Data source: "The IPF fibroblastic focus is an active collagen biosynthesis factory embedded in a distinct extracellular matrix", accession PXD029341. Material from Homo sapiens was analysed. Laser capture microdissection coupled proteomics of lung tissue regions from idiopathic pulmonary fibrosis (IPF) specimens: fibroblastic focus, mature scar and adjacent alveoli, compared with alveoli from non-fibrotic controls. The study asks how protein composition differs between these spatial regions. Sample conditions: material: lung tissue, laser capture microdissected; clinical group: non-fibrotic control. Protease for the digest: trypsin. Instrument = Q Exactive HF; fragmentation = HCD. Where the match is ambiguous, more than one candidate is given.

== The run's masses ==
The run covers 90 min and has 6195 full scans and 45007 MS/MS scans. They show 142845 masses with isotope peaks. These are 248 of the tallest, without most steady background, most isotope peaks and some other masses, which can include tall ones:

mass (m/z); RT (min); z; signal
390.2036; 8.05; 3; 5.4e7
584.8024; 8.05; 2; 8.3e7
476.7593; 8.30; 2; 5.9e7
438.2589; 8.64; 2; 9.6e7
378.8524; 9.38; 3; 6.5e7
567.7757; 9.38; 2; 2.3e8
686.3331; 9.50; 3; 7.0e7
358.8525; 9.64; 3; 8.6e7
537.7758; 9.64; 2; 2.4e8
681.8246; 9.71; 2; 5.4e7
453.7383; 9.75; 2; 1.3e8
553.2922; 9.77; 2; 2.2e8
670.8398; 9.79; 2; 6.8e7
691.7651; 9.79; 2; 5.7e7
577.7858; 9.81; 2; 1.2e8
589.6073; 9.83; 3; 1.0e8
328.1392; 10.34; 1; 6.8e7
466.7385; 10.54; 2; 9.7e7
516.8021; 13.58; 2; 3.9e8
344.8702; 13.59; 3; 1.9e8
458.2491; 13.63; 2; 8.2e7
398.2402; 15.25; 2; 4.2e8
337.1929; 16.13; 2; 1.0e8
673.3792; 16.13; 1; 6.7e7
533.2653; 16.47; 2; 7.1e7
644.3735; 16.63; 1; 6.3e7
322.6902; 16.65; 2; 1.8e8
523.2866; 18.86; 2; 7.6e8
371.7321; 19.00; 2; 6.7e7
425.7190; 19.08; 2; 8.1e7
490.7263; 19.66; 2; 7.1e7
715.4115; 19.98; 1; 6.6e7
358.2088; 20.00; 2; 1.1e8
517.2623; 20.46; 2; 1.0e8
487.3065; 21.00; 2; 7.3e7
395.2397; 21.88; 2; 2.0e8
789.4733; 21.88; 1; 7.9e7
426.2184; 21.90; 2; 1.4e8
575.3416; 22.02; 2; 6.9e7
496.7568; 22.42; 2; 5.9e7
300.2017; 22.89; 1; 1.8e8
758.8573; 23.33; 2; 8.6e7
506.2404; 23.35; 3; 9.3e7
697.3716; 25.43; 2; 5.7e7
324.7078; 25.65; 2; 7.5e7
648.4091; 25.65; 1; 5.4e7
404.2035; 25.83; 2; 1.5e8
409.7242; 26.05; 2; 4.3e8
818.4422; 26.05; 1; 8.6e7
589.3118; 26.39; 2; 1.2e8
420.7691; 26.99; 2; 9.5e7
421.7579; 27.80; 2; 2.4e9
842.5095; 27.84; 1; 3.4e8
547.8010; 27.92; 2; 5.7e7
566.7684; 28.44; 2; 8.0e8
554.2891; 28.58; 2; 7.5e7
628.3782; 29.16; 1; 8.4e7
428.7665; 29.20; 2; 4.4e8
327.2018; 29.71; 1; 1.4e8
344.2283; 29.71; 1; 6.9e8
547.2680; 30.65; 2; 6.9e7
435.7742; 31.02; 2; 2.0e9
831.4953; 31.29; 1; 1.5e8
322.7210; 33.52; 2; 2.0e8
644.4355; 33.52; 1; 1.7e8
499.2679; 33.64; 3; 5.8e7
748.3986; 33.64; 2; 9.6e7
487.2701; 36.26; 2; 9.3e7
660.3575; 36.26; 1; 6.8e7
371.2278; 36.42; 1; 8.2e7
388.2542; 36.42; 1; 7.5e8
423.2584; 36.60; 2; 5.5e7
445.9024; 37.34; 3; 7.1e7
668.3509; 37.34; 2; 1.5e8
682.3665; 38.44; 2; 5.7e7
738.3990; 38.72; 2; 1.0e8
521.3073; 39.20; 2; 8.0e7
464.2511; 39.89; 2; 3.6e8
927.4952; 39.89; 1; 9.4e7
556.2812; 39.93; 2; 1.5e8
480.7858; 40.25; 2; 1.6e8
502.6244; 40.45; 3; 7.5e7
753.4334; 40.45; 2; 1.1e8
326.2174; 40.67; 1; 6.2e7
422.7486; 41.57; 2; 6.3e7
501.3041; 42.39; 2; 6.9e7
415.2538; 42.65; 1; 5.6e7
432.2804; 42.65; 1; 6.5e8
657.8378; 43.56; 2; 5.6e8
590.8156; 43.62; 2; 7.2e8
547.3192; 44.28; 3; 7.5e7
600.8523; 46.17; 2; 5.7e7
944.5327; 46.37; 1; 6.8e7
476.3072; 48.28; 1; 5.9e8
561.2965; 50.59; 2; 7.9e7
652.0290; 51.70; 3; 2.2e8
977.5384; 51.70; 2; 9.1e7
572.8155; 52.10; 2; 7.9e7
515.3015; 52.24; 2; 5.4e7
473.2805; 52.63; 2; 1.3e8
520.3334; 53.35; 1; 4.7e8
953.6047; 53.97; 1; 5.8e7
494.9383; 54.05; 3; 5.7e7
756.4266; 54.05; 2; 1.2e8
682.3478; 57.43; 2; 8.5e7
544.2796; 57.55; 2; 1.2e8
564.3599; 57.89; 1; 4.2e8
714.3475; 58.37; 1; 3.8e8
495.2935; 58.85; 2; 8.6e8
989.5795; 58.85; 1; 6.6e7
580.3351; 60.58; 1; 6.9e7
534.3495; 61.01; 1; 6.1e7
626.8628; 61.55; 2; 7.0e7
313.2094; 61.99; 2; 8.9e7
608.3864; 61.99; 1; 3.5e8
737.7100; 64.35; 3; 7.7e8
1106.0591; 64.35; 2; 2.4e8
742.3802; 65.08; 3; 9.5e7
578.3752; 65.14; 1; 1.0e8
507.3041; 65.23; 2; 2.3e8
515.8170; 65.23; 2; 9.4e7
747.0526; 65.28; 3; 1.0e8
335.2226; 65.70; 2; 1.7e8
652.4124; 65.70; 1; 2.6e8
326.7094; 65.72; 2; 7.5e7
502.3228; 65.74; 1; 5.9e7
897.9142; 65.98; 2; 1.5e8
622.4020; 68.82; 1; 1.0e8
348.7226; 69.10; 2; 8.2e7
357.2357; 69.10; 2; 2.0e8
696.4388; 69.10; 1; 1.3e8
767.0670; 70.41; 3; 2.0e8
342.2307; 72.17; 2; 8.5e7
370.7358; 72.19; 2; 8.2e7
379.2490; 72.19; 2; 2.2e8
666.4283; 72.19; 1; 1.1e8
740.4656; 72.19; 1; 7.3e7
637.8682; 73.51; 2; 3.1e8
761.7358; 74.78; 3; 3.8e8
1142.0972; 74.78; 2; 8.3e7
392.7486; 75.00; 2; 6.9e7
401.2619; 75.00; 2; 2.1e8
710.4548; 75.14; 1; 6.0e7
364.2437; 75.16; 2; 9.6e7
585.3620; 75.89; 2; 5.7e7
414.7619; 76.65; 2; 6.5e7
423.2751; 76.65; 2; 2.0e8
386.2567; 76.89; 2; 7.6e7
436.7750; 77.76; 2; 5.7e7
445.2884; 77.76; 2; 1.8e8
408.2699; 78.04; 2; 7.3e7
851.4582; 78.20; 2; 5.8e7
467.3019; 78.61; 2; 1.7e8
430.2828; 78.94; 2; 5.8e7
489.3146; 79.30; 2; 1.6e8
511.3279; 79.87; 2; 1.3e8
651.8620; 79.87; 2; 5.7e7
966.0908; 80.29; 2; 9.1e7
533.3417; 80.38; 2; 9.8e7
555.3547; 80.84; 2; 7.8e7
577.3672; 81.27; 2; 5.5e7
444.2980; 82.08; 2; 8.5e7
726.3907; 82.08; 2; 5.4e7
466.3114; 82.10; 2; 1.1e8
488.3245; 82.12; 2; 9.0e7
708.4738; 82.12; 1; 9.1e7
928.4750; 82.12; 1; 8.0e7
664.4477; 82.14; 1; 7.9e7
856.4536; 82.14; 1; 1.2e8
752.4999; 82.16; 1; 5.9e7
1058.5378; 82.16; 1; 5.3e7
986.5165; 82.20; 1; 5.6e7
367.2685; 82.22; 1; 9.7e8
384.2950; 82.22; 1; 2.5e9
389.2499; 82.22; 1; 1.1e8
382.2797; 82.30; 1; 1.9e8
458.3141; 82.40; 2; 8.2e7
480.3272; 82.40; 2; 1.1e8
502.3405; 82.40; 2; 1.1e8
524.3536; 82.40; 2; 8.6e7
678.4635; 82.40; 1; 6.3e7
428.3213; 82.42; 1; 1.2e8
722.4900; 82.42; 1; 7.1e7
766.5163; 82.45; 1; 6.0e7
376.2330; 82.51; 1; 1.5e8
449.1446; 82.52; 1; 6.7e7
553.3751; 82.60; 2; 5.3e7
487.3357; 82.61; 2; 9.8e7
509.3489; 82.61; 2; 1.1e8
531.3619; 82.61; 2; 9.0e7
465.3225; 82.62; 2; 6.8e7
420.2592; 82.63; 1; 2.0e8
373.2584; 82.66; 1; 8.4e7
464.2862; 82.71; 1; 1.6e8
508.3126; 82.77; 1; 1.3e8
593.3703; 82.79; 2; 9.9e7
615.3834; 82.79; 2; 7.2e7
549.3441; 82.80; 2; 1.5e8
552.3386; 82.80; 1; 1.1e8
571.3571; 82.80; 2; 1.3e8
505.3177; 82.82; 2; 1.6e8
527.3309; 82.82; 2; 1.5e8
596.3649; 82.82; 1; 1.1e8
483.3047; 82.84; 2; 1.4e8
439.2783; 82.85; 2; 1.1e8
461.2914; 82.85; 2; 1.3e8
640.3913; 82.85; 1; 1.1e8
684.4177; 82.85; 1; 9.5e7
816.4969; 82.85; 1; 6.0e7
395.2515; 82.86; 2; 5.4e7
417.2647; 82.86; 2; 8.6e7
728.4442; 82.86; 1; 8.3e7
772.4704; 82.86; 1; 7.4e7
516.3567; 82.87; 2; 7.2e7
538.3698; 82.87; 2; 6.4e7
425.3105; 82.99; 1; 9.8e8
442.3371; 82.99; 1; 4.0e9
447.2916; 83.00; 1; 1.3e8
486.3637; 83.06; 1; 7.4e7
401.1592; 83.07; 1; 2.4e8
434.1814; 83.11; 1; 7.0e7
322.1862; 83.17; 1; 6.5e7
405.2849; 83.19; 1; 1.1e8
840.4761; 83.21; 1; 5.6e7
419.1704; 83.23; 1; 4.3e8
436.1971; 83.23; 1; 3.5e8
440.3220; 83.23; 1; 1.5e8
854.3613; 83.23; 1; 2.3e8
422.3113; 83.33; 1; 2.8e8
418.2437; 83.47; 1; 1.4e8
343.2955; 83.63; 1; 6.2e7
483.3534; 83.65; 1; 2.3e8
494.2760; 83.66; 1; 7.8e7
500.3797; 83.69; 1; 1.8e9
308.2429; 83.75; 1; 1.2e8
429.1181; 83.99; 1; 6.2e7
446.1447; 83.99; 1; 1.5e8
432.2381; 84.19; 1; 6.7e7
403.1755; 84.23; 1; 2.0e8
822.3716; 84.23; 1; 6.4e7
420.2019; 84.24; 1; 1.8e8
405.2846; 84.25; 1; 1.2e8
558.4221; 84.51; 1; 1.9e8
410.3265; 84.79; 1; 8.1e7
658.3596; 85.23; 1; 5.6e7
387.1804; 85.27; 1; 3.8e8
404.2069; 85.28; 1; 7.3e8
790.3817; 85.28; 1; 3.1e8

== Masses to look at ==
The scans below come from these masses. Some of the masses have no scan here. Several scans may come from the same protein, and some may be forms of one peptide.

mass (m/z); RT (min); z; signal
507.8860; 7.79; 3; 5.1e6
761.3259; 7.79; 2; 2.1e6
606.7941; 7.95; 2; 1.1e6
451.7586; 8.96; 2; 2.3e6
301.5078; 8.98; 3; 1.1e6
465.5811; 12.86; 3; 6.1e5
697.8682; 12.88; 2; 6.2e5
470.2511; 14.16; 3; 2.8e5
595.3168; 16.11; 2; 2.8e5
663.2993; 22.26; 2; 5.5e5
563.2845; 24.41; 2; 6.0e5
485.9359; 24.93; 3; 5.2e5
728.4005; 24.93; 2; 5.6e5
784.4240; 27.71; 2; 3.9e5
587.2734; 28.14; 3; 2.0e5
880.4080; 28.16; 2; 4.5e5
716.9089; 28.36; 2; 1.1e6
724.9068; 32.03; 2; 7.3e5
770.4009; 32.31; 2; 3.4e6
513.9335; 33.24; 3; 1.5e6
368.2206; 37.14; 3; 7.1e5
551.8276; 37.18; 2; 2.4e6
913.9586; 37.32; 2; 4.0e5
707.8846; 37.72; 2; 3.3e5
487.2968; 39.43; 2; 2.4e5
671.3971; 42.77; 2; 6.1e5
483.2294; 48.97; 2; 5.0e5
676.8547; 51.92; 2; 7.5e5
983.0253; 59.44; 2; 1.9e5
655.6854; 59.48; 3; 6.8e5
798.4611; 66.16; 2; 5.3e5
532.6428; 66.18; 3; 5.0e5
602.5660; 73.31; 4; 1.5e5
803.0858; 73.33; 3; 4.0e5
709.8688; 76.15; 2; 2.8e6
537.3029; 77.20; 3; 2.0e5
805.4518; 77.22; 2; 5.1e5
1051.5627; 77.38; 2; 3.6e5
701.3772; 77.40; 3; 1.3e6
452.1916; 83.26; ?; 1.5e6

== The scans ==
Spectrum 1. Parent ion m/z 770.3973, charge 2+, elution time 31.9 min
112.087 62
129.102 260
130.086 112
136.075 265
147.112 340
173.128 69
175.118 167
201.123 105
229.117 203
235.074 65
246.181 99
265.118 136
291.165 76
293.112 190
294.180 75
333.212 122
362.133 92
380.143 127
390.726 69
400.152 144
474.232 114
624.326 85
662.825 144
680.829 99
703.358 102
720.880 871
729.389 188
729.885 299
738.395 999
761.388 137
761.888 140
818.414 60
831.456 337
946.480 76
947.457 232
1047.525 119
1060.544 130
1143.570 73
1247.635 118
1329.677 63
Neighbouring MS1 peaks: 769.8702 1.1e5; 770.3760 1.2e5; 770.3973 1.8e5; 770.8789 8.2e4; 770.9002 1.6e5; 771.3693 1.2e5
Interpreted peaks:
  738.395 prec-CH4SO 2+
  147.112 y1
  136.075 Y immonium
  129.102 y1-H2O
  947.457 b7
  761.888 prec-NH3 2+
  761.388 prec-H2O 2+
  1060.544 b8
  333.212 y3
  474.232 b7 2+
  130.086 y1-NH3
  246.181 y2
  1329.677 b11-CH4SO
  112.087 R-NH3 immonium
  818.414 b6
Leading candidate: QLREYQELM[Oxidation]SVK (very strong)
Source protein: Keratin, type II cytoskeletal 7 (KRT7, P08729) (or a close relative)

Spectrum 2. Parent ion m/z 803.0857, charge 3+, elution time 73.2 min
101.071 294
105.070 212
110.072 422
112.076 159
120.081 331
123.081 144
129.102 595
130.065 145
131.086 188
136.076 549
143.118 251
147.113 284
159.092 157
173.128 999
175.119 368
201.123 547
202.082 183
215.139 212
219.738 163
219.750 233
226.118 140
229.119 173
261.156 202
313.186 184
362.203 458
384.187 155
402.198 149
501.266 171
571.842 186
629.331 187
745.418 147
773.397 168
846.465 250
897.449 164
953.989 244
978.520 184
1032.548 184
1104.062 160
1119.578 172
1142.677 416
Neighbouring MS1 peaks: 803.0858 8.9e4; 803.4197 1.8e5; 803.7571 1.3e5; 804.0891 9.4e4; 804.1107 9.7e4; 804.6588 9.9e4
Interpreted peaks:
  173.128 a2
  129.102 y1-H2O
  201.123 b2
  362.203 y3
  110.072 H immonium
  147.113 y1
  846.465 y8
  953.989 y17 2+
  261.156 y2
  1032.548 y9
  202.082 int SN
  1119.578 y10
  501.266 b5
  897.449 y16 2+
  1104.062 y20 2+
  159.092 W immonium
  384.187 b4-H2O
  402.198 b4
  745.418 y7
Leading candidate: SLSNVIAHEISHSWTGNLVTNK (very strong)
Source protein: Leukotriene A-4 hydrolase (LTA4H, P09960)

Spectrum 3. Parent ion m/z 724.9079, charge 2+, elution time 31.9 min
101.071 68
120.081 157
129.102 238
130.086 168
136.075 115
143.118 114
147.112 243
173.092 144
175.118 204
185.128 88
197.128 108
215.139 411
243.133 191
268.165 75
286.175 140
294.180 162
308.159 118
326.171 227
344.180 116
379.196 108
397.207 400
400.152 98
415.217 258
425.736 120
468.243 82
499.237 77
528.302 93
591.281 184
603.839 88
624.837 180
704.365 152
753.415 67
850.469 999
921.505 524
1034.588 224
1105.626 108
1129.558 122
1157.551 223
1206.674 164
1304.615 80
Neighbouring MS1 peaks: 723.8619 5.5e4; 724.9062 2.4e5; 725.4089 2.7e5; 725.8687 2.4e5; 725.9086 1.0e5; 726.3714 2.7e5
Interpreted peaks:
  850.469 y7
  921.505 y8
  215.139 int EL-CO
  397.207 b4-H2O
  415.217 b4
  147.112 y1
  129.102 y1-H2O
  326.171 b3-H2O
  1034.588 y9
  1157.551 b11-NH3
  243.133 int EL
  130.086 y1-NH3
  425.736 y7 2+
  344.180 b3
  136.075 Y immonium
  1105.626 y10
  528.302 b5
  185.128 int LA
Leading candidate: TELALAKNYP[Oxidation]GKK (very weak); TLEALAKNYP[Oxidation]GKK (very weak)
Source protein: Meiosis-specific coiled-coil domain-containing protein MEIOC (MEIOC, A2RUB1), if the peptide is right

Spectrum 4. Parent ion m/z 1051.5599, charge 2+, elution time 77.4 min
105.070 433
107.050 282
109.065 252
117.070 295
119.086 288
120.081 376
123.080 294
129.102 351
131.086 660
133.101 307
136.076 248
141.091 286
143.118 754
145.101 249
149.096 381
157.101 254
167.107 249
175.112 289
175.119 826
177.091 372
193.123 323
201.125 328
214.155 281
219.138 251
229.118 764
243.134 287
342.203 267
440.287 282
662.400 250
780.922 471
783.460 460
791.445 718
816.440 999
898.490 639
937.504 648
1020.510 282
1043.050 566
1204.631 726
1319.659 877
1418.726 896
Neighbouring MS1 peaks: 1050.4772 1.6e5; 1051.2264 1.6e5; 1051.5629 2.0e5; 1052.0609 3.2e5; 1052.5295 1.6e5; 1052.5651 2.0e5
Interpreted peaks:
  816.440 y14 2+
  1418.726 y12
  1319.659 y11
  175.119 y1
  229.118 b2
  1204.631 y10
  791.445 y6
  937.504 y16 2+
  898.490 b8
  1043.050 prec-NH3 2+
  780.922 y13 2+
  783.460 b7
  120.081 F immonium
  201.125 a2
  243.134 int EL
  1020.510 y8
  214.155 int AK[Methyl]
  342.203 b3
  662.400 y5
Leading candidate: VELEAK[Methyl]VDALNDEINFLR (strong)
Source protein: Keratin, type II cytoskeletal 7 (KRT7, P08729) (or a close relative)

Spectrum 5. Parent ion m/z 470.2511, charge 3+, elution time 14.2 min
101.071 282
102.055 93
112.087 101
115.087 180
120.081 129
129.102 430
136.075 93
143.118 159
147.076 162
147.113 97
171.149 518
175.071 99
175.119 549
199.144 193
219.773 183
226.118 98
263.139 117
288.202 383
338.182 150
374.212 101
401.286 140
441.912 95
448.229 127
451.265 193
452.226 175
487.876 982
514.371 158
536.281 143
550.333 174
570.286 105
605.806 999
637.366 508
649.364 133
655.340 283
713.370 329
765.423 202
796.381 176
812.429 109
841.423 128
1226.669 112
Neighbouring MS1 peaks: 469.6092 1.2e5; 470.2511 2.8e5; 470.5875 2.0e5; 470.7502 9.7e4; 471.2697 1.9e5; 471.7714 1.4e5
Interpreted peaks:
  605.806 y10 2+
  175.119 y1
  171.149 a2
  288.202 y2
  655.340 y11 2+
  199.144 b2
  796.381 y6
  570.286 y9 2+
  112.087 R-NH3 immonium
  136.075 Y immonium
  102.055 E immonium
Leading candidate: VVANSK[Methyl]ESYELR (strong)
Source protein: Large ribosomal subunit protein eL22 (RPL22, P35268)

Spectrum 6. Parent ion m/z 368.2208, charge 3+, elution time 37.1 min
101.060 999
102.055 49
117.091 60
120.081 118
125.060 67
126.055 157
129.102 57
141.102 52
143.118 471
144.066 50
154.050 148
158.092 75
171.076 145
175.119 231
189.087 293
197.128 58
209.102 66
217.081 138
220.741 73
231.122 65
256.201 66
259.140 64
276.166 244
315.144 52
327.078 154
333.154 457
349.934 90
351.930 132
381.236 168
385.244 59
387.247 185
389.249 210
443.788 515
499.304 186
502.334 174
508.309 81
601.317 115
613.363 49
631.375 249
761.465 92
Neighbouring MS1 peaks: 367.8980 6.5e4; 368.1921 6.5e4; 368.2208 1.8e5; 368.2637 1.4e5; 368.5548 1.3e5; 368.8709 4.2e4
Interpreted peaks:
  175.119 y1
  389.249 y3
  499.304 y9-H2O 2+
  387.247 y7 2+
  502.334 y4
  601.317 b6
  508.309 y9 2+
  158.092 y1-NH3
  102.055 E immonium
Leading candidate: SIELGTLTIR (strong)
Source protein: Intraflagellar transport protein 122 homolog (IFT122, Q9HBG6)

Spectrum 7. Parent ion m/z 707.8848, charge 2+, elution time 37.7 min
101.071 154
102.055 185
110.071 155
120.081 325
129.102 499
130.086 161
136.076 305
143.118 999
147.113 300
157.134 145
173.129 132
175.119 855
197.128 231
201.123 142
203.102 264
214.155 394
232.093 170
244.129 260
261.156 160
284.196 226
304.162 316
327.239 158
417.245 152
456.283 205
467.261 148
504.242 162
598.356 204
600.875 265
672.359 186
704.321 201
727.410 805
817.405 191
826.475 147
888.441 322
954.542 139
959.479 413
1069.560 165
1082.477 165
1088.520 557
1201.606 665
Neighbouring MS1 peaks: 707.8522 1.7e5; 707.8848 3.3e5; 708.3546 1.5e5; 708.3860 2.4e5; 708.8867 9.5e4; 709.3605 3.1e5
Interpreted peaks:
  175.119 y1
  1201.606 y11
  1088.520 y10
  959.479 y9
  214.155 b2
  888.441 y8
  304.162 y2
  197.128 b2-NH3
  456.283 b4
  598.356 b6
  704.321 y6
  817.405 y7
  672.359 y12 2+
  102.055 E immonium
  504.242 y4
  327.239 b3
Leading candidate: AK[Methyl]LEAAIAEAEER (strong)
Source protein: Keratin, type II cytoskeletal 7 (KRT7, P08729) (or a close relative)

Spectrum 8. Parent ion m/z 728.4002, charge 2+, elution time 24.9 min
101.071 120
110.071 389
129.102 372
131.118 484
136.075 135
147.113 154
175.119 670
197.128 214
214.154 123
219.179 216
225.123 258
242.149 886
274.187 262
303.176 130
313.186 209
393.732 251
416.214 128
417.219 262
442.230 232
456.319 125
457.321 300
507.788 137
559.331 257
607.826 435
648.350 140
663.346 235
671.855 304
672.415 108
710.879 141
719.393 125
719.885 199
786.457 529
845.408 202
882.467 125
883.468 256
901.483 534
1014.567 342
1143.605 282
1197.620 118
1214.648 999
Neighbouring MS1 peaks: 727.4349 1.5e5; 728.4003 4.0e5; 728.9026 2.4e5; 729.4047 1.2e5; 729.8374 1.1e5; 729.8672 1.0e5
Interpreted peaks:
  1214.648 y10
  242.149 b2
  175.119 y1
  901.483 y7
  786.457 y6
  607.826 y10 2+
  1014.567 y8
  671.855 y11 2+
  1143.605 y9
  417.219 y3
  225.123 b2-NH3
  559.331 y4
  883.468 y7-H2O
  393.732 y6 2+
  663.346 y11-NH3 2+
  442.230 b4
  313.186 b3
  719.885 prec-NH3 2+
  507.788 y8 2+
  303.176 y2
  719.393 prec-H2O 2+
  214.154 a2
  101.071 Q immonium
  1197.620 y10-NH3
  672.415 y5
Leading candidate: LQAEIDNIK[Methyl]NQR (strong)
Source protein: Keratin, type II cytoskeletal 7 (KRT7, P08729) (or a close relative)

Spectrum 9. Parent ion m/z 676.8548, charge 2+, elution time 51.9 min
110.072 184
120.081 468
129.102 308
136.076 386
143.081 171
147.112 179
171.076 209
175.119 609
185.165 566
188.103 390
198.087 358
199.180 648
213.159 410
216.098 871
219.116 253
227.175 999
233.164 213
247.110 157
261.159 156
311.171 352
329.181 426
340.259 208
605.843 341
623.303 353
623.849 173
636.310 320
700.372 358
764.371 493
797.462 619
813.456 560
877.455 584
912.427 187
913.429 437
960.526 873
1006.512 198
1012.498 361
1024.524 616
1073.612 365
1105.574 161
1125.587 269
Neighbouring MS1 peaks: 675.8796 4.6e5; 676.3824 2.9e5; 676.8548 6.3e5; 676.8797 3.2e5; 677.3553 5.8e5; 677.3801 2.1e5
Interpreted peaks:
  216.098 b2
  1024.524 y8
  175.119 y1
  329.181 b3
  188.103 a2
  136.076 Y immonium
  198.087 b2-H2O
  311.171 b3-H2O
  1006.512 y8-H2O
Leading candidate: NTLYLQMNSLR (strong)
Source protein: Immunoglobulin heavy variable 3-30-5 (IGHV3-30-5, P0DP03) (or a close relative)

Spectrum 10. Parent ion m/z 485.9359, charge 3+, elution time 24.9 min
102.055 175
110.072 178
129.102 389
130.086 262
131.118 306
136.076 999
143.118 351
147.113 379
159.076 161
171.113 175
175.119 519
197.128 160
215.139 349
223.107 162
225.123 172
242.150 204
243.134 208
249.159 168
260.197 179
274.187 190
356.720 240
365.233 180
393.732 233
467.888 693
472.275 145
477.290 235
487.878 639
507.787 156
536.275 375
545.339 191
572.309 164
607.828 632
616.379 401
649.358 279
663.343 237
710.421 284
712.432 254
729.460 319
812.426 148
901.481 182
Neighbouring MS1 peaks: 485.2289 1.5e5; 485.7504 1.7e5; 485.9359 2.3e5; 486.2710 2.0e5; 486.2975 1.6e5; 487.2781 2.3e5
Same neutral mass as scan 8, in a different charge state and at about the same time. Recurring here: scan 8's b2, y1, y6 2+, y7, y8 2+ and y10 2+.
Interpreted peaks:
  607.828 y10 2+
  175.119 y1
  663.343 y11-NH3 2+
  393.732 y6 2+
  242.150 b2
  901.481 y7
  102.055 E immonium
  225.123 b2-NH3
  572.309 y9 2+
  507.787 y8 2+
Leading candidate: LQAEIDNIK[Methyl]NQR (moderate)
Source protein: Keratin, type II cytoskeletal 7 (KRT7, P08729) (or a close relative), if the peptide is right

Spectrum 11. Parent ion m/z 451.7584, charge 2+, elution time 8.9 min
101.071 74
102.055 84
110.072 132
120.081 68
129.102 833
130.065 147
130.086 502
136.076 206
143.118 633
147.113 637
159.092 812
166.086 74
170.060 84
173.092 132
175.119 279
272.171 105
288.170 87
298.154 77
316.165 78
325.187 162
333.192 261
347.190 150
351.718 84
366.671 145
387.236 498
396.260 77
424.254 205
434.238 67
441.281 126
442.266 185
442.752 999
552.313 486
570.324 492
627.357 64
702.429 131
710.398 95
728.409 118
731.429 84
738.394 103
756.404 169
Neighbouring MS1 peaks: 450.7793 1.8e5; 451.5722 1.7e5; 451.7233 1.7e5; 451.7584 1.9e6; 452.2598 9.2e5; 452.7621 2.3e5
Interpreted peaks:
  442.752 prec-H2O 2+
  129.102 y1-H2O
  159.092 W immonium
  147.113 y1
  130.086 y1-NH3
  387.236 y6 2+
  570.324 b5
  552.313 b5-H2O
  333.192 y2
  424.254 b4-H2O
  442.266 b4
  756.404 b6
  325.187 b3-H2O
  173.092 a2
  702.429 y5
  441.281 int AK[Methyl]VQ
  728.409 a6
  738.394 b6-H2O
  102.055 a1
  351.718 y5 2+
  316.165 y2-NH3
  101.071 Q immonium
Leading candidate: EAK[Methyl]VQWK (strong)
Source protein: Immunoglobulin kappa light chain (P0DOX7) (or a close relative)

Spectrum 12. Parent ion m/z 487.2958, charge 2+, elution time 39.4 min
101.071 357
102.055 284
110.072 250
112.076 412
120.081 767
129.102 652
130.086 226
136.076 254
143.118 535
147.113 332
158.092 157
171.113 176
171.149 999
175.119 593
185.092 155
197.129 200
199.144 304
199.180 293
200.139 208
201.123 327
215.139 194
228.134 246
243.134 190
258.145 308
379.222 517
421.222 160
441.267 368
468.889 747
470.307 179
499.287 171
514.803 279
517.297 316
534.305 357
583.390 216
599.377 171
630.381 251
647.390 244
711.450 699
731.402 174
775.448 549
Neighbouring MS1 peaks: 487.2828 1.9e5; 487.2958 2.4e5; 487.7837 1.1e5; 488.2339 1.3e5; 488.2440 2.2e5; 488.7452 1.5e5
Interpreted peaks:
  171.149 a2
  711.450 y6-CH4SO
  175.119 y1
  775.448 y6
  101.071 Q immonium
  534.305 y4
  199.144 b2
  647.390 y5
  583.390 y5-CH4SO
  470.307 y4-CH4SO
  421.222 y3
  158.092 y1-NH3
Leading candidate: VVQIIM[Oxidation]VR (very strong)
Source protein: Patatin-like phospholipase domain-containing protein 6 (PNPLA6, Q8IY17) (or a close relative)

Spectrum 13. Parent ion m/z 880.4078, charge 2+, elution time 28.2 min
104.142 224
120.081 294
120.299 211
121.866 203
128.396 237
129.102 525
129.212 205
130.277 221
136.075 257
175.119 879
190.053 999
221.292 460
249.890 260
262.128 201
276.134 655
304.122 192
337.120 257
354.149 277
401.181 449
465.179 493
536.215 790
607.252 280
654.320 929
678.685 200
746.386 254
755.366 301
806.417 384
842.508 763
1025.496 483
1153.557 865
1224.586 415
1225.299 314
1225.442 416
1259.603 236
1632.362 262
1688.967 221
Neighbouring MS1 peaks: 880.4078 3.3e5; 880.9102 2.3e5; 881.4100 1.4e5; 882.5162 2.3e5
Interpreted peaks:
  190.053 b1
  654.320 y6
  1153.557 y12
  536.215 b4
  276.134 int FQ
  129.102 y1-H2O
  465.179 b3
  1025.496 y10
  401.181 b3-CH4SO
  1224.586 y13
  755.366 y7
  120.081 F immonium
  607.252 b5
  337.120 b2
Leading candidate: [Acetyl]-M[Oxidation]FQAAGAAQATPSHDAK (very strong)
Source protein: LIM domain-containing protein 2 (LIMD2, Q9BT23)

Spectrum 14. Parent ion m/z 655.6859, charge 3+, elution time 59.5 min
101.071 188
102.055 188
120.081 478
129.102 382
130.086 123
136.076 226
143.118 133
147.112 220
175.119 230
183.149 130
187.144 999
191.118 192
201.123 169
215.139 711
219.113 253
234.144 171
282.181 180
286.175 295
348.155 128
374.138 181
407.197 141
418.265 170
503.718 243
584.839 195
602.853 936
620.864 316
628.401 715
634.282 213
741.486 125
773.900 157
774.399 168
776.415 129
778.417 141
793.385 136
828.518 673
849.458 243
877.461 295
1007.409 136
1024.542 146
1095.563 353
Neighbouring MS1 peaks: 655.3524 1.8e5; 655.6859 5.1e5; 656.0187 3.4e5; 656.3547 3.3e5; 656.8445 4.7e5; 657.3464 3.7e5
Interpreted peaks:
  628.401 y6
  828.518 y8
  129.102 y1-H2O
  503.718 b9-H2O 2+
  136.076 Y immonium
  147.112 y1
  634.282 b6-NH3
  101.071 a1
  102.055 E immonium
  374.138 int PM[Oxidation]E
  282.181 int PIA
  234.144 y2
  418.265 y4
  201.123 y4-NH3 2+
  1007.409 b9-NH3
  741.486 y7
  130.086 y1-NH3
Leading candidate: QSYKGSPM[Oxidation]EISLPIALSK (strong)
Source protein: Leukotriene A-4 hydrolase (LTA4H, P09960)

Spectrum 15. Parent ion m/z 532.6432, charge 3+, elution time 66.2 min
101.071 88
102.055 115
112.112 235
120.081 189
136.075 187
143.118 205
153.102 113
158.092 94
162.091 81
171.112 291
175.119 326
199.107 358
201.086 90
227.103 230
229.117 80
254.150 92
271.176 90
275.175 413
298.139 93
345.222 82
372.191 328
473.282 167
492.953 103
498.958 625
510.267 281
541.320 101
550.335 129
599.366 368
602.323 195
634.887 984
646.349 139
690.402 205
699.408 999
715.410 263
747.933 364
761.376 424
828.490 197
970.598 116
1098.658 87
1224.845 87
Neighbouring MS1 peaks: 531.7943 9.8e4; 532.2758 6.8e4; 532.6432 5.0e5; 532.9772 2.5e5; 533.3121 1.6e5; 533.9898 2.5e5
Interpreted peaks:
  699.408 y12 2+
  634.887 y11 2+
  498.958 y13 3+
  599.366 y10 2+
  747.933 y13 2+
  199.107 b2
  175.119 y1
  171.112 a2
  715.410 y6
  227.103 int PE
  690.402 y12-H2O 2+
  828.490 y7
  602.323 y5
  473.282 y4
  646.349 b12-NH3 2+
  970.598 y8
  102.055 E immonium
  541.320 y9-NH3 2+
  158.092 y1-NH3
  298.139 int PEA
  201.086 int EA
  271.176 y2-NH3
  101.071 Q immonium
  1098.658 y9
  345.222 y3
Leading candidate: TPEAVQK[Methyl]LLEQGLR (strong)
Source protein: Fatty acid synthase (FASN, P49327)

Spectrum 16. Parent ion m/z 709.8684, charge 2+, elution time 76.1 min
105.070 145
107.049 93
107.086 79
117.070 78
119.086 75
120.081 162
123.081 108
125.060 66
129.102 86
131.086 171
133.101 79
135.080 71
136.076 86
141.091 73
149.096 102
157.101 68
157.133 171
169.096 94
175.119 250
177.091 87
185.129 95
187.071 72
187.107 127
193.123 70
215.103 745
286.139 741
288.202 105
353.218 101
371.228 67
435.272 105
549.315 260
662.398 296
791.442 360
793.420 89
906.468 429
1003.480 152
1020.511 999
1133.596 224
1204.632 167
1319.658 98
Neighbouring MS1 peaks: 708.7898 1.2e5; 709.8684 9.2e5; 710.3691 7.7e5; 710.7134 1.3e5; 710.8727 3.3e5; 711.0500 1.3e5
Compared with scan 4, the neutral mass is about 683.38 Da lighter. Shared peaks include scan 4's y1, y5, y6, y8, y10 and y11. Moved by the same mass: scan 4's b8 to 215.103 (b2 here).
Interpreted peaks:
  1020.511 y8
  215.103 b2
  286.139 b3
  906.468 y7
  791.442 y6
  662.398 y5
  549.315 y4
  175.119 y1
  1133.596 y9
  157.133 int AL-CO
  1204.632 y10
  120.081 F immonium
  1003.480 y8-NH3
  187.107 a2
  435.272 y3
  288.202 y2
  1319.658 y11
  185.129 int AL
  187.071 int DA
Leading candidate: VDALNDEINFLR (very strong)
Source protein: Keratin, type II cytoskeletal 7 (KRT7, P08729) (or a close relative)

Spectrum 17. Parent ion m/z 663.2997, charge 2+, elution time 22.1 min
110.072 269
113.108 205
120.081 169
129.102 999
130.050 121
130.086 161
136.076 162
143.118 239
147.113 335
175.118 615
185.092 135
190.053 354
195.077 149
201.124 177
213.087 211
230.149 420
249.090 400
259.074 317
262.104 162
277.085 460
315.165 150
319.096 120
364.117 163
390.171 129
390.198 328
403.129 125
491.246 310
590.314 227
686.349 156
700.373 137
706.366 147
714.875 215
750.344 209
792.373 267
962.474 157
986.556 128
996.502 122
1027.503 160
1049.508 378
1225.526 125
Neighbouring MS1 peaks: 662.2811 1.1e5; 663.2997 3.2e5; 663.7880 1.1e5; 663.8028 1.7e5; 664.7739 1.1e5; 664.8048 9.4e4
Interpreted peaks:
  277.085 b2
  249.090 a2
  1049.508 y10
  390.198 y3
  259.074 b2-H2O
  491.246 y4
  792.373 y7
  590.314 y5
  213.087 b2-CH4SO
  364.117 b3
  262.104 y2
  962.474 y9
  403.129 b4-H2O
  130.050 y1-NH3
Leading candidate: M[Oxidation]ESGLSDVTKDQ (very strong)
Source protein: Protein THEM6 (THEM6, Q8WUY1)

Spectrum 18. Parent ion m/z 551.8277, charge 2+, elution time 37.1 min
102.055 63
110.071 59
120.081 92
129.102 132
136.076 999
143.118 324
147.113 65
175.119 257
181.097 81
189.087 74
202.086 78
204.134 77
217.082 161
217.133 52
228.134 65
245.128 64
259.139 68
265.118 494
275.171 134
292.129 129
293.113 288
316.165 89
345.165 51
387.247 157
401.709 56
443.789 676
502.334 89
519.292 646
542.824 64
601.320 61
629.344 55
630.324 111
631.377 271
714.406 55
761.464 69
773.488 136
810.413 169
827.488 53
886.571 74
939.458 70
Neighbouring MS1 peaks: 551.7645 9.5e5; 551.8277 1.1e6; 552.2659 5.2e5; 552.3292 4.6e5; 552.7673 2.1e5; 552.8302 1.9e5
Interpreted peaks:
  175.119 y1
  387.247 y7 2+
  773.488 y7
  502.334 y4
  542.824 prec-H2O 2+
  102.055 E immonium
  601.320 b6
  714.406 b7
Leading candidate: SIELGTLTIR (weak); SEILGTLTIR (weak)
Source protein: Intraflagellar transport protein 122 homolog (IFT122, Q9HBG6), if the peptide is right

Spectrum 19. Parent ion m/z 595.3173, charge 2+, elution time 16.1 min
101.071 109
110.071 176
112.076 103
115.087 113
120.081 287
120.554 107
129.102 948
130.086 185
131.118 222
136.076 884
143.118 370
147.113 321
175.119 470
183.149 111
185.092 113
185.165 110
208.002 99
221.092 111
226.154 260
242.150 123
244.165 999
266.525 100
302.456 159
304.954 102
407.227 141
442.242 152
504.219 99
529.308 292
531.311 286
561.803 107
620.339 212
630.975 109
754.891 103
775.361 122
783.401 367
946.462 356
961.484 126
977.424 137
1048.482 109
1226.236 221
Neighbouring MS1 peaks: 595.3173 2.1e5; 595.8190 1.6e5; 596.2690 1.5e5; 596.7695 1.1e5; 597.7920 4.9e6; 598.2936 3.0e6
Interpreted peaks:
  244.165 y2
  129.102 y1-H2O
  136.076 Y immonium
  783.401 b6
  946.462 b7
  147.113 y1
  226.154 y2-H2O
  620.339 b5
  130.086 y1-NH3
  407.227 y3
  101.071 Q immonium
Leading candidate: K[Methyl]YVSQYYPK (strong)
Source protein: Heterochromatin protein 1-binding protein 3 (HP1BP3, Q5SSJ5)

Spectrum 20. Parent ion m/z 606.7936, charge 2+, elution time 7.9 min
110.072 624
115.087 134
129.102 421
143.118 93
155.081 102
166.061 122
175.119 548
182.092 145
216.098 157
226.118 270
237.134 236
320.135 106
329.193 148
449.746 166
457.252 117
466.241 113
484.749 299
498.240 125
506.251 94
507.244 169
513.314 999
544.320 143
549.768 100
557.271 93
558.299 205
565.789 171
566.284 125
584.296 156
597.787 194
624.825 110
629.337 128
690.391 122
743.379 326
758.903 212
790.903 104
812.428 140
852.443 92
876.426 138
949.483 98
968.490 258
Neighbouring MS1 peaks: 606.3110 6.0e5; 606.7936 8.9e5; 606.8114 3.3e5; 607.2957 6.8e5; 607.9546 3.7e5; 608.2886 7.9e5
Interpreted peaks:
  513.314 y4
  110.072 H immonium
  175.119 y1
  597.787 prec-H2O 2+
  507.244 y8 2+
  182.092 b2-H2O
  812.428 y7-CH4SO
  876.426 y7
  498.240 y8-H2O 2+
  320.135 b3-NH3
  949.483 y8-CH4SO
Leading candidate: QAHTM[Oxidation]DPQLR (strong)
Source protein: Fatty acid synthase (FASN, P49327)
Probable co-eluting peptide: NEPQNATGAPGR, charge 2, m/z 606.29; its peaks: y3 329.193, y5 457.252, y6 558.299, y7 629.337, y8 743.379, y10 968.490

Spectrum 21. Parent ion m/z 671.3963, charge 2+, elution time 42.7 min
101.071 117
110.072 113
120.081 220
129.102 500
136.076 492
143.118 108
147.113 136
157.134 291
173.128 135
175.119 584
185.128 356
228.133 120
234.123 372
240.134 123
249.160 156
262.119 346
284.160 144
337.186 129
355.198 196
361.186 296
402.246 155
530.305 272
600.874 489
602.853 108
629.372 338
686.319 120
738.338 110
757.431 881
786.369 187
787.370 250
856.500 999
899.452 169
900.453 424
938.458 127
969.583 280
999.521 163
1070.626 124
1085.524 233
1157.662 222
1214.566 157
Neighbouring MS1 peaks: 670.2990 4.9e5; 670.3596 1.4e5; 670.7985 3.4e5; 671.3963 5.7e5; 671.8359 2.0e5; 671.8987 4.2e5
Interpreted peaks:
  856.500 y7
  757.431 y6
  175.119 y1
  185.128 b2
  629.372 y5
  157.134 a2
  969.583 y8
  530.305 y4
  1157.662 y10
  355.198 b4-H2O
  402.246 y3
  1070.626 y9
  228.133 int VQ
  101.071 Q immonium
Leading candidate: LASTLVQVQQVR (very strong)
Source protein: Rho GTPase-activating protein 30 (ARHGAP30, Q7Z6I6)
Probable co-eluting peptide: KEFSIDVGYER, charge 2, m/z 671.84; its peaks: y6 738.338, y8 938.458, y9 1085.524, y10 1214.566

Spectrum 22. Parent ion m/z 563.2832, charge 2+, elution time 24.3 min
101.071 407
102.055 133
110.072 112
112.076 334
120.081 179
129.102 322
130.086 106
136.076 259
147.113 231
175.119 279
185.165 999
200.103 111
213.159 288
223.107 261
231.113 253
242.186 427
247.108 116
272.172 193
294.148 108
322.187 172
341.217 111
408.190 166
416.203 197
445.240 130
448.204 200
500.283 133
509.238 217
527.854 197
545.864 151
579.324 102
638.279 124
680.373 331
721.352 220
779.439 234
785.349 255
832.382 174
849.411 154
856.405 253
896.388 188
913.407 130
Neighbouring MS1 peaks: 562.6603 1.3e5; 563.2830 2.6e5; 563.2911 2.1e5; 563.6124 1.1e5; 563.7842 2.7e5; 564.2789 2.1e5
Interpreted peaks:
  185.165 a2
  101.071 Q immonium
  129.102 y1-H2O
  213.159 b2
  785.349 y6
  147.113 y1
  721.352 y6-CH4SO
  509.238 y4
  448.204 y7-H2O 2+
  896.388 y7-NH3
  120.081 F immonium
  408.190 y3
  849.411 y7-CH4SO
  102.055 E immonium
  445.240 y4-CH4SO
  913.407 y7
  638.279 y5
  341.217 b3
  294.148 y2
  130.086 y1-NH3
Leading candidate: LVQFETNM[Oxidation]K (very strong)
Source protein: Mitochondrial amidoxime reducing component 2 (MTARC2, Q969Z3)
Probable co-eluting peptide: GAAM[Oxidation]VTAVAYR, charge 2, m/z 563.29; its peaks: y1 175.119, b3 200.103, y5 579.324, y6 680.373, y7 779.439

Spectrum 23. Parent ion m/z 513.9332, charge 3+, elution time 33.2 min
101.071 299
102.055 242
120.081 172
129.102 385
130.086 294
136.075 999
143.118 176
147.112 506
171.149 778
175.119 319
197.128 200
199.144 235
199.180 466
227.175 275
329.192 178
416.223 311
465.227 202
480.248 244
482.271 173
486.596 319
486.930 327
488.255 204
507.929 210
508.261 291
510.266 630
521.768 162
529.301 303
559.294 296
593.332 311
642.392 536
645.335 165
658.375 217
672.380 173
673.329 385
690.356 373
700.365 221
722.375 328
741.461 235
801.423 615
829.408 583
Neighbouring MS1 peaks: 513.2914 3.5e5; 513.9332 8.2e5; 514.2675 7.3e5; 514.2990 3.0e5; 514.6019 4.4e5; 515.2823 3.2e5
Interpreted peaks:
  136.075 Y immonium
  510.266 b4-NH3
  147.112 y1
  129.102 y1-H2O
  673.329 b5-NH3
  690.356 b5
  722.375 y6
  593.332 y5
  101.071 a1
  130.086 y1-NH3
  508.261 prec-NH3 3+
  480.248 y4
  102.055 E immonium
  658.375 y6-CH4SO
  507.929 prec-H2O 3+
  465.227 b7-H2O 2+
  521.768 b8-H2O 2+
Leading candidate: QLREYQELM[Oxidation]SVK (strong)
Source protein: Keratin, type II cytoskeletal 7 (KRT7, P08729) (or a close relative)

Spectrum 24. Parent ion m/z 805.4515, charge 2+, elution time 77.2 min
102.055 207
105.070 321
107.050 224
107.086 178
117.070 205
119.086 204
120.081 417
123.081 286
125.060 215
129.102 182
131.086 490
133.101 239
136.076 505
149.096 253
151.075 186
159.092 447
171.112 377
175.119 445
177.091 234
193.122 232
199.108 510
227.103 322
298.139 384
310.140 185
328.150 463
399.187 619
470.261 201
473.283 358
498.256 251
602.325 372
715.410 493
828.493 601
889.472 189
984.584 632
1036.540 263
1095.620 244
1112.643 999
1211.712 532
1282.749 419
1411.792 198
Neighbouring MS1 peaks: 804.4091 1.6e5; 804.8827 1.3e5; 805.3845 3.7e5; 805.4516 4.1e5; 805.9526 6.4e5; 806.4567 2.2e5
Against scan 15, this peptide measures about 13.98 Da heavier. Recurring here: scan 15's b2, y1, y4, y5, y6 and y7. Moved by the same mass: scan 15's y8 to 984.584, y9 to 1112.643.
Interpreted peaks:
  1112.643 y9
  984.584 y8
  399.187 b4
  828.493 y7
  1211.712 y10
  199.108 b2
  715.410 y6
  328.150 b3
  175.119 y1
  1282.749 y11
  298.139 int PEA
  171.112 a2
  602.325 y5
  473.283 y4
  227.103 int PE
  498.256 b5
  1095.620 y9-NH3
  102.055 E immonium
  470.261 a5
  1411.792 y12
  310.140 b3-H2O
Leading candidate: TPEAVQK[Formyl]LLEQGLR (strong)
Source protein: Fatty acid synthase (FASN, P49327)

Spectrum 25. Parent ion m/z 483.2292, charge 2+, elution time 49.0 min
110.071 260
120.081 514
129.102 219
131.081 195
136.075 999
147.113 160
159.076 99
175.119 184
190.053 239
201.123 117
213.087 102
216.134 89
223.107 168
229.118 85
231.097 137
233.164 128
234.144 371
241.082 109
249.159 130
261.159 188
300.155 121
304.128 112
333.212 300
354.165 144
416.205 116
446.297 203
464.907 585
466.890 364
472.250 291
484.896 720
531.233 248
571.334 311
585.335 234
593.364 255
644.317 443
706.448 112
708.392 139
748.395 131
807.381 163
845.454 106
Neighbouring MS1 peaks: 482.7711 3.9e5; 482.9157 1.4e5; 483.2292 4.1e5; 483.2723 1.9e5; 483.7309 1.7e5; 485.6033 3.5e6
Interpreted peaks:
  131.081 a2
  175.119 y1
  807.381 y6
  159.076 b2
Leading candidate: ASM[Oxidation]ADWLR (weak)
Source protein: NUAK family SNF1-like kinase 2 (NUAK2, Q9H093), if the peptide is right

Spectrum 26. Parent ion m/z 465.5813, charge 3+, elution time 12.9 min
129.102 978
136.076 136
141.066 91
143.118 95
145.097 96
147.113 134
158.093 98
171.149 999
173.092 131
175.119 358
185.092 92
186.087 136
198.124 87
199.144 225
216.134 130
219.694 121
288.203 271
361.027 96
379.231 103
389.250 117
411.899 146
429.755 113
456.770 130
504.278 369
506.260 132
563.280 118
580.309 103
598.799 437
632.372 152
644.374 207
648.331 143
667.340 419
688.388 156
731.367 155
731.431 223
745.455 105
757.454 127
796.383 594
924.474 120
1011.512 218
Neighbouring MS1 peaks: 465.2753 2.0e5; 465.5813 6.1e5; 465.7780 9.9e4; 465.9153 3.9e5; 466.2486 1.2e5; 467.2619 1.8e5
Compared with scan 5, the neutral mass is about 14.01 Da lighter. Recurring here: scan 5's b2, y1, y2 and y6. Moved by the same mass, divided by the ion's charge: scan 5's y9 2+ to 563.280, y10 2+ to 598.799, y11 2+ to 648.331.
Interpreted peaks:
  171.149 a2
  796.383 y6
  598.799 y10 2+
  667.340 y5
  175.119 y1
  288.203 y2
  199.144 b2
  1011.512 y8
  648.331 y11 2+
  136.076 Y immonium
  186.087 int AN
  506.260 y8 2+
  216.134 int SK
  924.474 y7
  563.280 y9 2+
  580.309 y4
  158.093 y1-NH3
  198.124 int SK-H2O
Leading candidate: VVANSKESYELR (very strong)
Source protein: Large ribosomal subunit protein eL22 (RPL22, P35268)

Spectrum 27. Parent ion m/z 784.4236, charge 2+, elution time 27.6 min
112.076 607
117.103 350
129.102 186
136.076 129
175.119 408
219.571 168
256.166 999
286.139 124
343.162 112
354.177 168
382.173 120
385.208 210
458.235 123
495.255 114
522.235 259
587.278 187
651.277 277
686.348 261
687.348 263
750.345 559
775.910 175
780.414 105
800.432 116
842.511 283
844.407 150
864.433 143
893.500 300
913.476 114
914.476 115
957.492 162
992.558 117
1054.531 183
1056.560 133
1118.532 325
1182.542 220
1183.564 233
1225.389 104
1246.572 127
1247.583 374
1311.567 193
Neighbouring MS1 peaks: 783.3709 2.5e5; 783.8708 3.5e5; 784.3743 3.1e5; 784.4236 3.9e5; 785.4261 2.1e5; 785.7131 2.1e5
Interpreted peaks:
  175.119 y1
  893.500 y8-CH4SO
  775.910 prec-NH3 2+
  957.492 y8
  844.407 y7
  1056.560 y9
  382.173 b4-NH3
  992.558 y9-CH4SO
  495.255 b5-NH3
  780.414 y7-CH4SO
Leading candidate: QGNVLVISHQAVM[Oxidation]R (strong)
Source protein: 6-phosphofructo-2-kinase/fructose-2,6-bisphosphatase 2 (PFKFB2, O60825)

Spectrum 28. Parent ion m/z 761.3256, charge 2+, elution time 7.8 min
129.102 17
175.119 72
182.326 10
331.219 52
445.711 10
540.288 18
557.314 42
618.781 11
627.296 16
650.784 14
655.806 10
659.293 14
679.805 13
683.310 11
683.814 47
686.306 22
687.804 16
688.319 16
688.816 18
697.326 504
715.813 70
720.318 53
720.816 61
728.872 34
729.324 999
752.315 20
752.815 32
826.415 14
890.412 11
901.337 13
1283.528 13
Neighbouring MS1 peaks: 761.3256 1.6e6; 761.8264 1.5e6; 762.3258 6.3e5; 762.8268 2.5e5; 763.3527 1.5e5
Interpreted peaks:
  729.324 prec-CH4SO 2+
  175.119 y1
  331.219 y2
  557.314 y4
  752.815 prec-NH3 2+
  752.315 prec-H2O 2+
  540.288 y4-NH3
  687.804 y13 2+
  627.296 y12-CH4SO 2+
  650.784 y12-NH3 2+
  659.293 y12 2+
  826.415 y7-CH4SO
  901.337 b10-CH4SO
  1283.528 b13-CH4SO
  890.412 y7
  655.806 y13-CH4SO 2+
  445.711 y7 2+
Leading candidate: M[Oxidation]GPSGGEGM[Oxidation]EPERR (strong)
Source protein: LIM and SH3 domain protein 1 (LASP1, Q14847)

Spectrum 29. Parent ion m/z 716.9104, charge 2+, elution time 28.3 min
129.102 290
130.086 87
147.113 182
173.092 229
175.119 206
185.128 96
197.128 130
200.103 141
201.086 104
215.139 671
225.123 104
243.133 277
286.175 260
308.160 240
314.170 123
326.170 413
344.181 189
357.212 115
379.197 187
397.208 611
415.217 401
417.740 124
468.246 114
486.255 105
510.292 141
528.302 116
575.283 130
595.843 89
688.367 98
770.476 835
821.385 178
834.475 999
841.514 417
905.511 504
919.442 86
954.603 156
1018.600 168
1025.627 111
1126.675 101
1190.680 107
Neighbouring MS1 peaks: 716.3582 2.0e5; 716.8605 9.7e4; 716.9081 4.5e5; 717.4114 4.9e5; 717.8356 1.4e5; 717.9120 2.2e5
Interpreted peaks:
  834.475 y7
  215.139 int EL-CO
  397.208 b4-H2O
  905.511 y8
  326.170 b3-H2O
  415.217 b4
  129.102 y1-H2O
  243.133 int EL
  344.181 b3
  147.113 y1
  1018.600 y9
  510.292 b5-H2O
  417.740 y7 2+
  314.170 int ELA
  528.302 b5
  225.123 int EL-H2O
  185.128 int LA
  130.086 y1-NH3
Leading candidate: TELALAKNYPGKK (moderate); TLEALAKNYPGKK (very weak)
Source protein: Meiosis-specific coiled-coil domain-containing protein MEIOC (MEIOC, A2RUB1), if the peptide is right

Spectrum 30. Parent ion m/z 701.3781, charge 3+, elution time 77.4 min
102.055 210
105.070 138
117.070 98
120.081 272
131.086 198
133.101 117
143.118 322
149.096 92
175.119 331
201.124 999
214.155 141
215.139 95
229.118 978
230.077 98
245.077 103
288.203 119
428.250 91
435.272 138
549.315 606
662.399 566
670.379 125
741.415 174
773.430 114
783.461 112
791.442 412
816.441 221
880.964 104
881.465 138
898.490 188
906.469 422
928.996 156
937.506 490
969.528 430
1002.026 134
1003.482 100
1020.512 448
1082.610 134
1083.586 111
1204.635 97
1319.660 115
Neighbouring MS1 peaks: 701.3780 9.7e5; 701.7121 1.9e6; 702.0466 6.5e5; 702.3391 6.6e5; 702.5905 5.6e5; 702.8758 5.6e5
The same neutral mass as scan 4, at another charge and at about the same time. The peaks in common include scan 4's y1, y5, y6, y8, y10, y11, y14 2+ and y16 2+.
Interpreted peaks:
  201.124 a2
  229.118 b2
  549.315 y4
  662.399 y5
  937.506 y16 2+
  1020.512 y8
  969.528 b9
  906.469 y7
  791.442 y6
  175.119 y1
  120.081 F immonium
  816.441 y14 2+
  102.055 E immonium
  898.490 b8
  928.996 y16-NH3 2+
  214.155 int AK[Methyl]
  881.465 b8-NH3
  435.272 y3
  1002.026 y17 2+
  1082.610 b10
  288.203 y2
  1319.660 y11
  773.430 y6-H2O
  783.461 b7
  880.964 y15 2+
  245.077 int DE
  1003.482 y8-NH3
  230.077 int ND
  1204.635 y10
  428.250 int AK[Methyl]VD
Leading candidate: VELEAK[Methyl]VDALNDEINFLR (moderate)
Source protein: Keratin, type II cytoskeletal 7 (KRT7, P08729) (or a close relative), if the peptide is right

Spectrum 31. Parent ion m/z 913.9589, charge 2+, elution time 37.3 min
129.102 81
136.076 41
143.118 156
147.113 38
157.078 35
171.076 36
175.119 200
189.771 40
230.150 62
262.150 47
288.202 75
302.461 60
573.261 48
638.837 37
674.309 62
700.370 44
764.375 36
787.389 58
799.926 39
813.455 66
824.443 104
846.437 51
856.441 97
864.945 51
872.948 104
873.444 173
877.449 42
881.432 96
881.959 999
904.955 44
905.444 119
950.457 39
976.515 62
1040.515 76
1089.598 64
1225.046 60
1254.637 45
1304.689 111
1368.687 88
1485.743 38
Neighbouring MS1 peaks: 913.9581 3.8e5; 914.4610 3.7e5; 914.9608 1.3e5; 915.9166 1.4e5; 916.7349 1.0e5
Interpreted peaks: no ion series assigned
Leading candidate: unidentified

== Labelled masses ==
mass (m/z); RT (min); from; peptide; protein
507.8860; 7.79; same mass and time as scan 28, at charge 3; M[Oxidation]GPSGGEGM[Oxidation]EPERR; LASP1
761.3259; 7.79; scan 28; M[Oxidation]GPSGGEGM[Oxidation]EPERR; LASP1
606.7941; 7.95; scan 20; QAHTM[Oxidation]DPQLR; FASN
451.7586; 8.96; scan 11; EAK[Methyl]VQWK; Immunoglobulin kappa light chain (P0DOX7) (or a close relative)
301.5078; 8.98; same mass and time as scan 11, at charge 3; EAK[Methyl]VQWK; Immunoglobulin kappa light chain (P0DOX7) (or a close relative)
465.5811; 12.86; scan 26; VVANSKESYELR; RPL22
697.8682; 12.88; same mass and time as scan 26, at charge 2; VVANSKESYELR; RPL22
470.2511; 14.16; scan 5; VVANSK[Methyl]ESYELR; RPL22
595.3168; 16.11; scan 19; K[Methyl]YVSQYYPK; HP1BP3
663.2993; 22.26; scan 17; M[Oxidation]ESGLSDVTKDQ; THEM6
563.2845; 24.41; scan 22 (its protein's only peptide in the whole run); LVQFETNM[Oxidation]K; MTARC2 (rests on one peptide)
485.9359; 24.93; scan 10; LQAEIDNIK[Methyl]NQR (uncertain); KRT7 (or a close relative), if the peptide is right
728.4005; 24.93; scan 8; LQAEIDNIK[Methyl]NQR; KRT7 (or a close relative)
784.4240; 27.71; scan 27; QGNVLVISHQAVM[Oxidation]R; PFKFB2
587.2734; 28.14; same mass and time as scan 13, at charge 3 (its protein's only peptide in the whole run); [Acetyl]-M[Oxidation]FQAAGAAQATPSHDAK; LIMD2 (rests on one peptide)
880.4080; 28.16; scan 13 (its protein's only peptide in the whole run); [Acetyl]-M[Oxidation]FQAAGAAQATPSHDAK; LIMD2 (rests on one peptide)
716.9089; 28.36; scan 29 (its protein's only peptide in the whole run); TELALAKNYPGKK (uncertain); MEIOC, if the peptide is right (rests on one peptide)
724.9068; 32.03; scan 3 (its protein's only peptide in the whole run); TELALAKNYP[Oxidation]GKK (only a guess); MEIOC, if the peptide is right (rests on one peptide)
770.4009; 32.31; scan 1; QLREYQELM[Oxidation]SVK; KRT7 (or a close relative)
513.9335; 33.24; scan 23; QLREYQELM[Oxidation]SVK; KRT7 (or a close relative)
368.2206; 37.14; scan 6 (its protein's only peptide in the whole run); SIELGTLTIR; IFT122 (rests on one peptide)
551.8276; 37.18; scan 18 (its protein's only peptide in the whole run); SIELGTLTIR (only a guess); IFT122, if the peptide is right (rests on one peptide)
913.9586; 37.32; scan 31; unassigned; -
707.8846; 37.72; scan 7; AK[Methyl]LEAAIAEAEER; KRT7 (or a close relative)
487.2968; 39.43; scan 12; VVQIIM[Oxidation]VR; PNPLA6 (or a close relative)
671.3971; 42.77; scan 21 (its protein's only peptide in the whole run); LASTLVQVQQVR; ARHGAP30 (rests on one peptide)
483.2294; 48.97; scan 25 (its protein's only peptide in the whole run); ASM[Oxidation]ADWLR (uncertain); NUAK2, if the peptide is right (rests on one peptide)
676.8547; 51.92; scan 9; NTLYLQMNSLR; IGHV3-30-5 (or a close relative)
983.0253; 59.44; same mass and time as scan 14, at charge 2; QSYKGSPM[Oxidation]EISLPIALSK; LTA4H
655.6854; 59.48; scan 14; QSYKGSPM[Oxidation]EISLPIALSK; LTA4H
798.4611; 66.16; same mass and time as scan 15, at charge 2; TPEAVQK[Methyl]LLEQGLR; FASN
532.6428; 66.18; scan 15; TPEAVQK[Methyl]LLEQGLR; FASN
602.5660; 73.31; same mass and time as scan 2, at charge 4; SLSNVIAHEISHSWTGNLVTNK; LTA4H
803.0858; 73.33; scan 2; SLSNVIAHEISHSWTGNLVTNK; LTA4H
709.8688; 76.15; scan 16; VDALNDEINFLR; KRT7 (or a close relative)
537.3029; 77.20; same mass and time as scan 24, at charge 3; TPEAVQK[Formyl]LLEQGLR; FASN
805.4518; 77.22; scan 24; TPEAVQK[Formyl]LLEQGLR; FASN
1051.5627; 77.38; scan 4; VELEAK[Methyl]VDALNDEINFLR; KRT7 (or a close relative)
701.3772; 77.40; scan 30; VELEAK[Methyl]VDALNDEINFLR (uncertain); KRT7 (or a close relative), if the peptide is right
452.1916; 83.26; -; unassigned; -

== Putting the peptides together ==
- Scans 1, 4, 7, 8, 16 and 23: 5 peptides of Keratin, type II cytoskeletal 7 (KRT7, P08729). These scans cover residues 209-226, 318-342 and 371-382 of its 469 residues. Scans 10 and 30 may belong here too.
- Scans 2 and 14: 2 peptides of Leukotriene A-4 hydrolase (LTA4H, P09960). These scans cover residues 80-97 and 289-310 of its 611 residues.
- Scans 15, 20 and 24: 2 peptides of Fatty acid synthase (FASN, P49327). These scans cover residues 71-80 and 430-443 of its 2511 residues.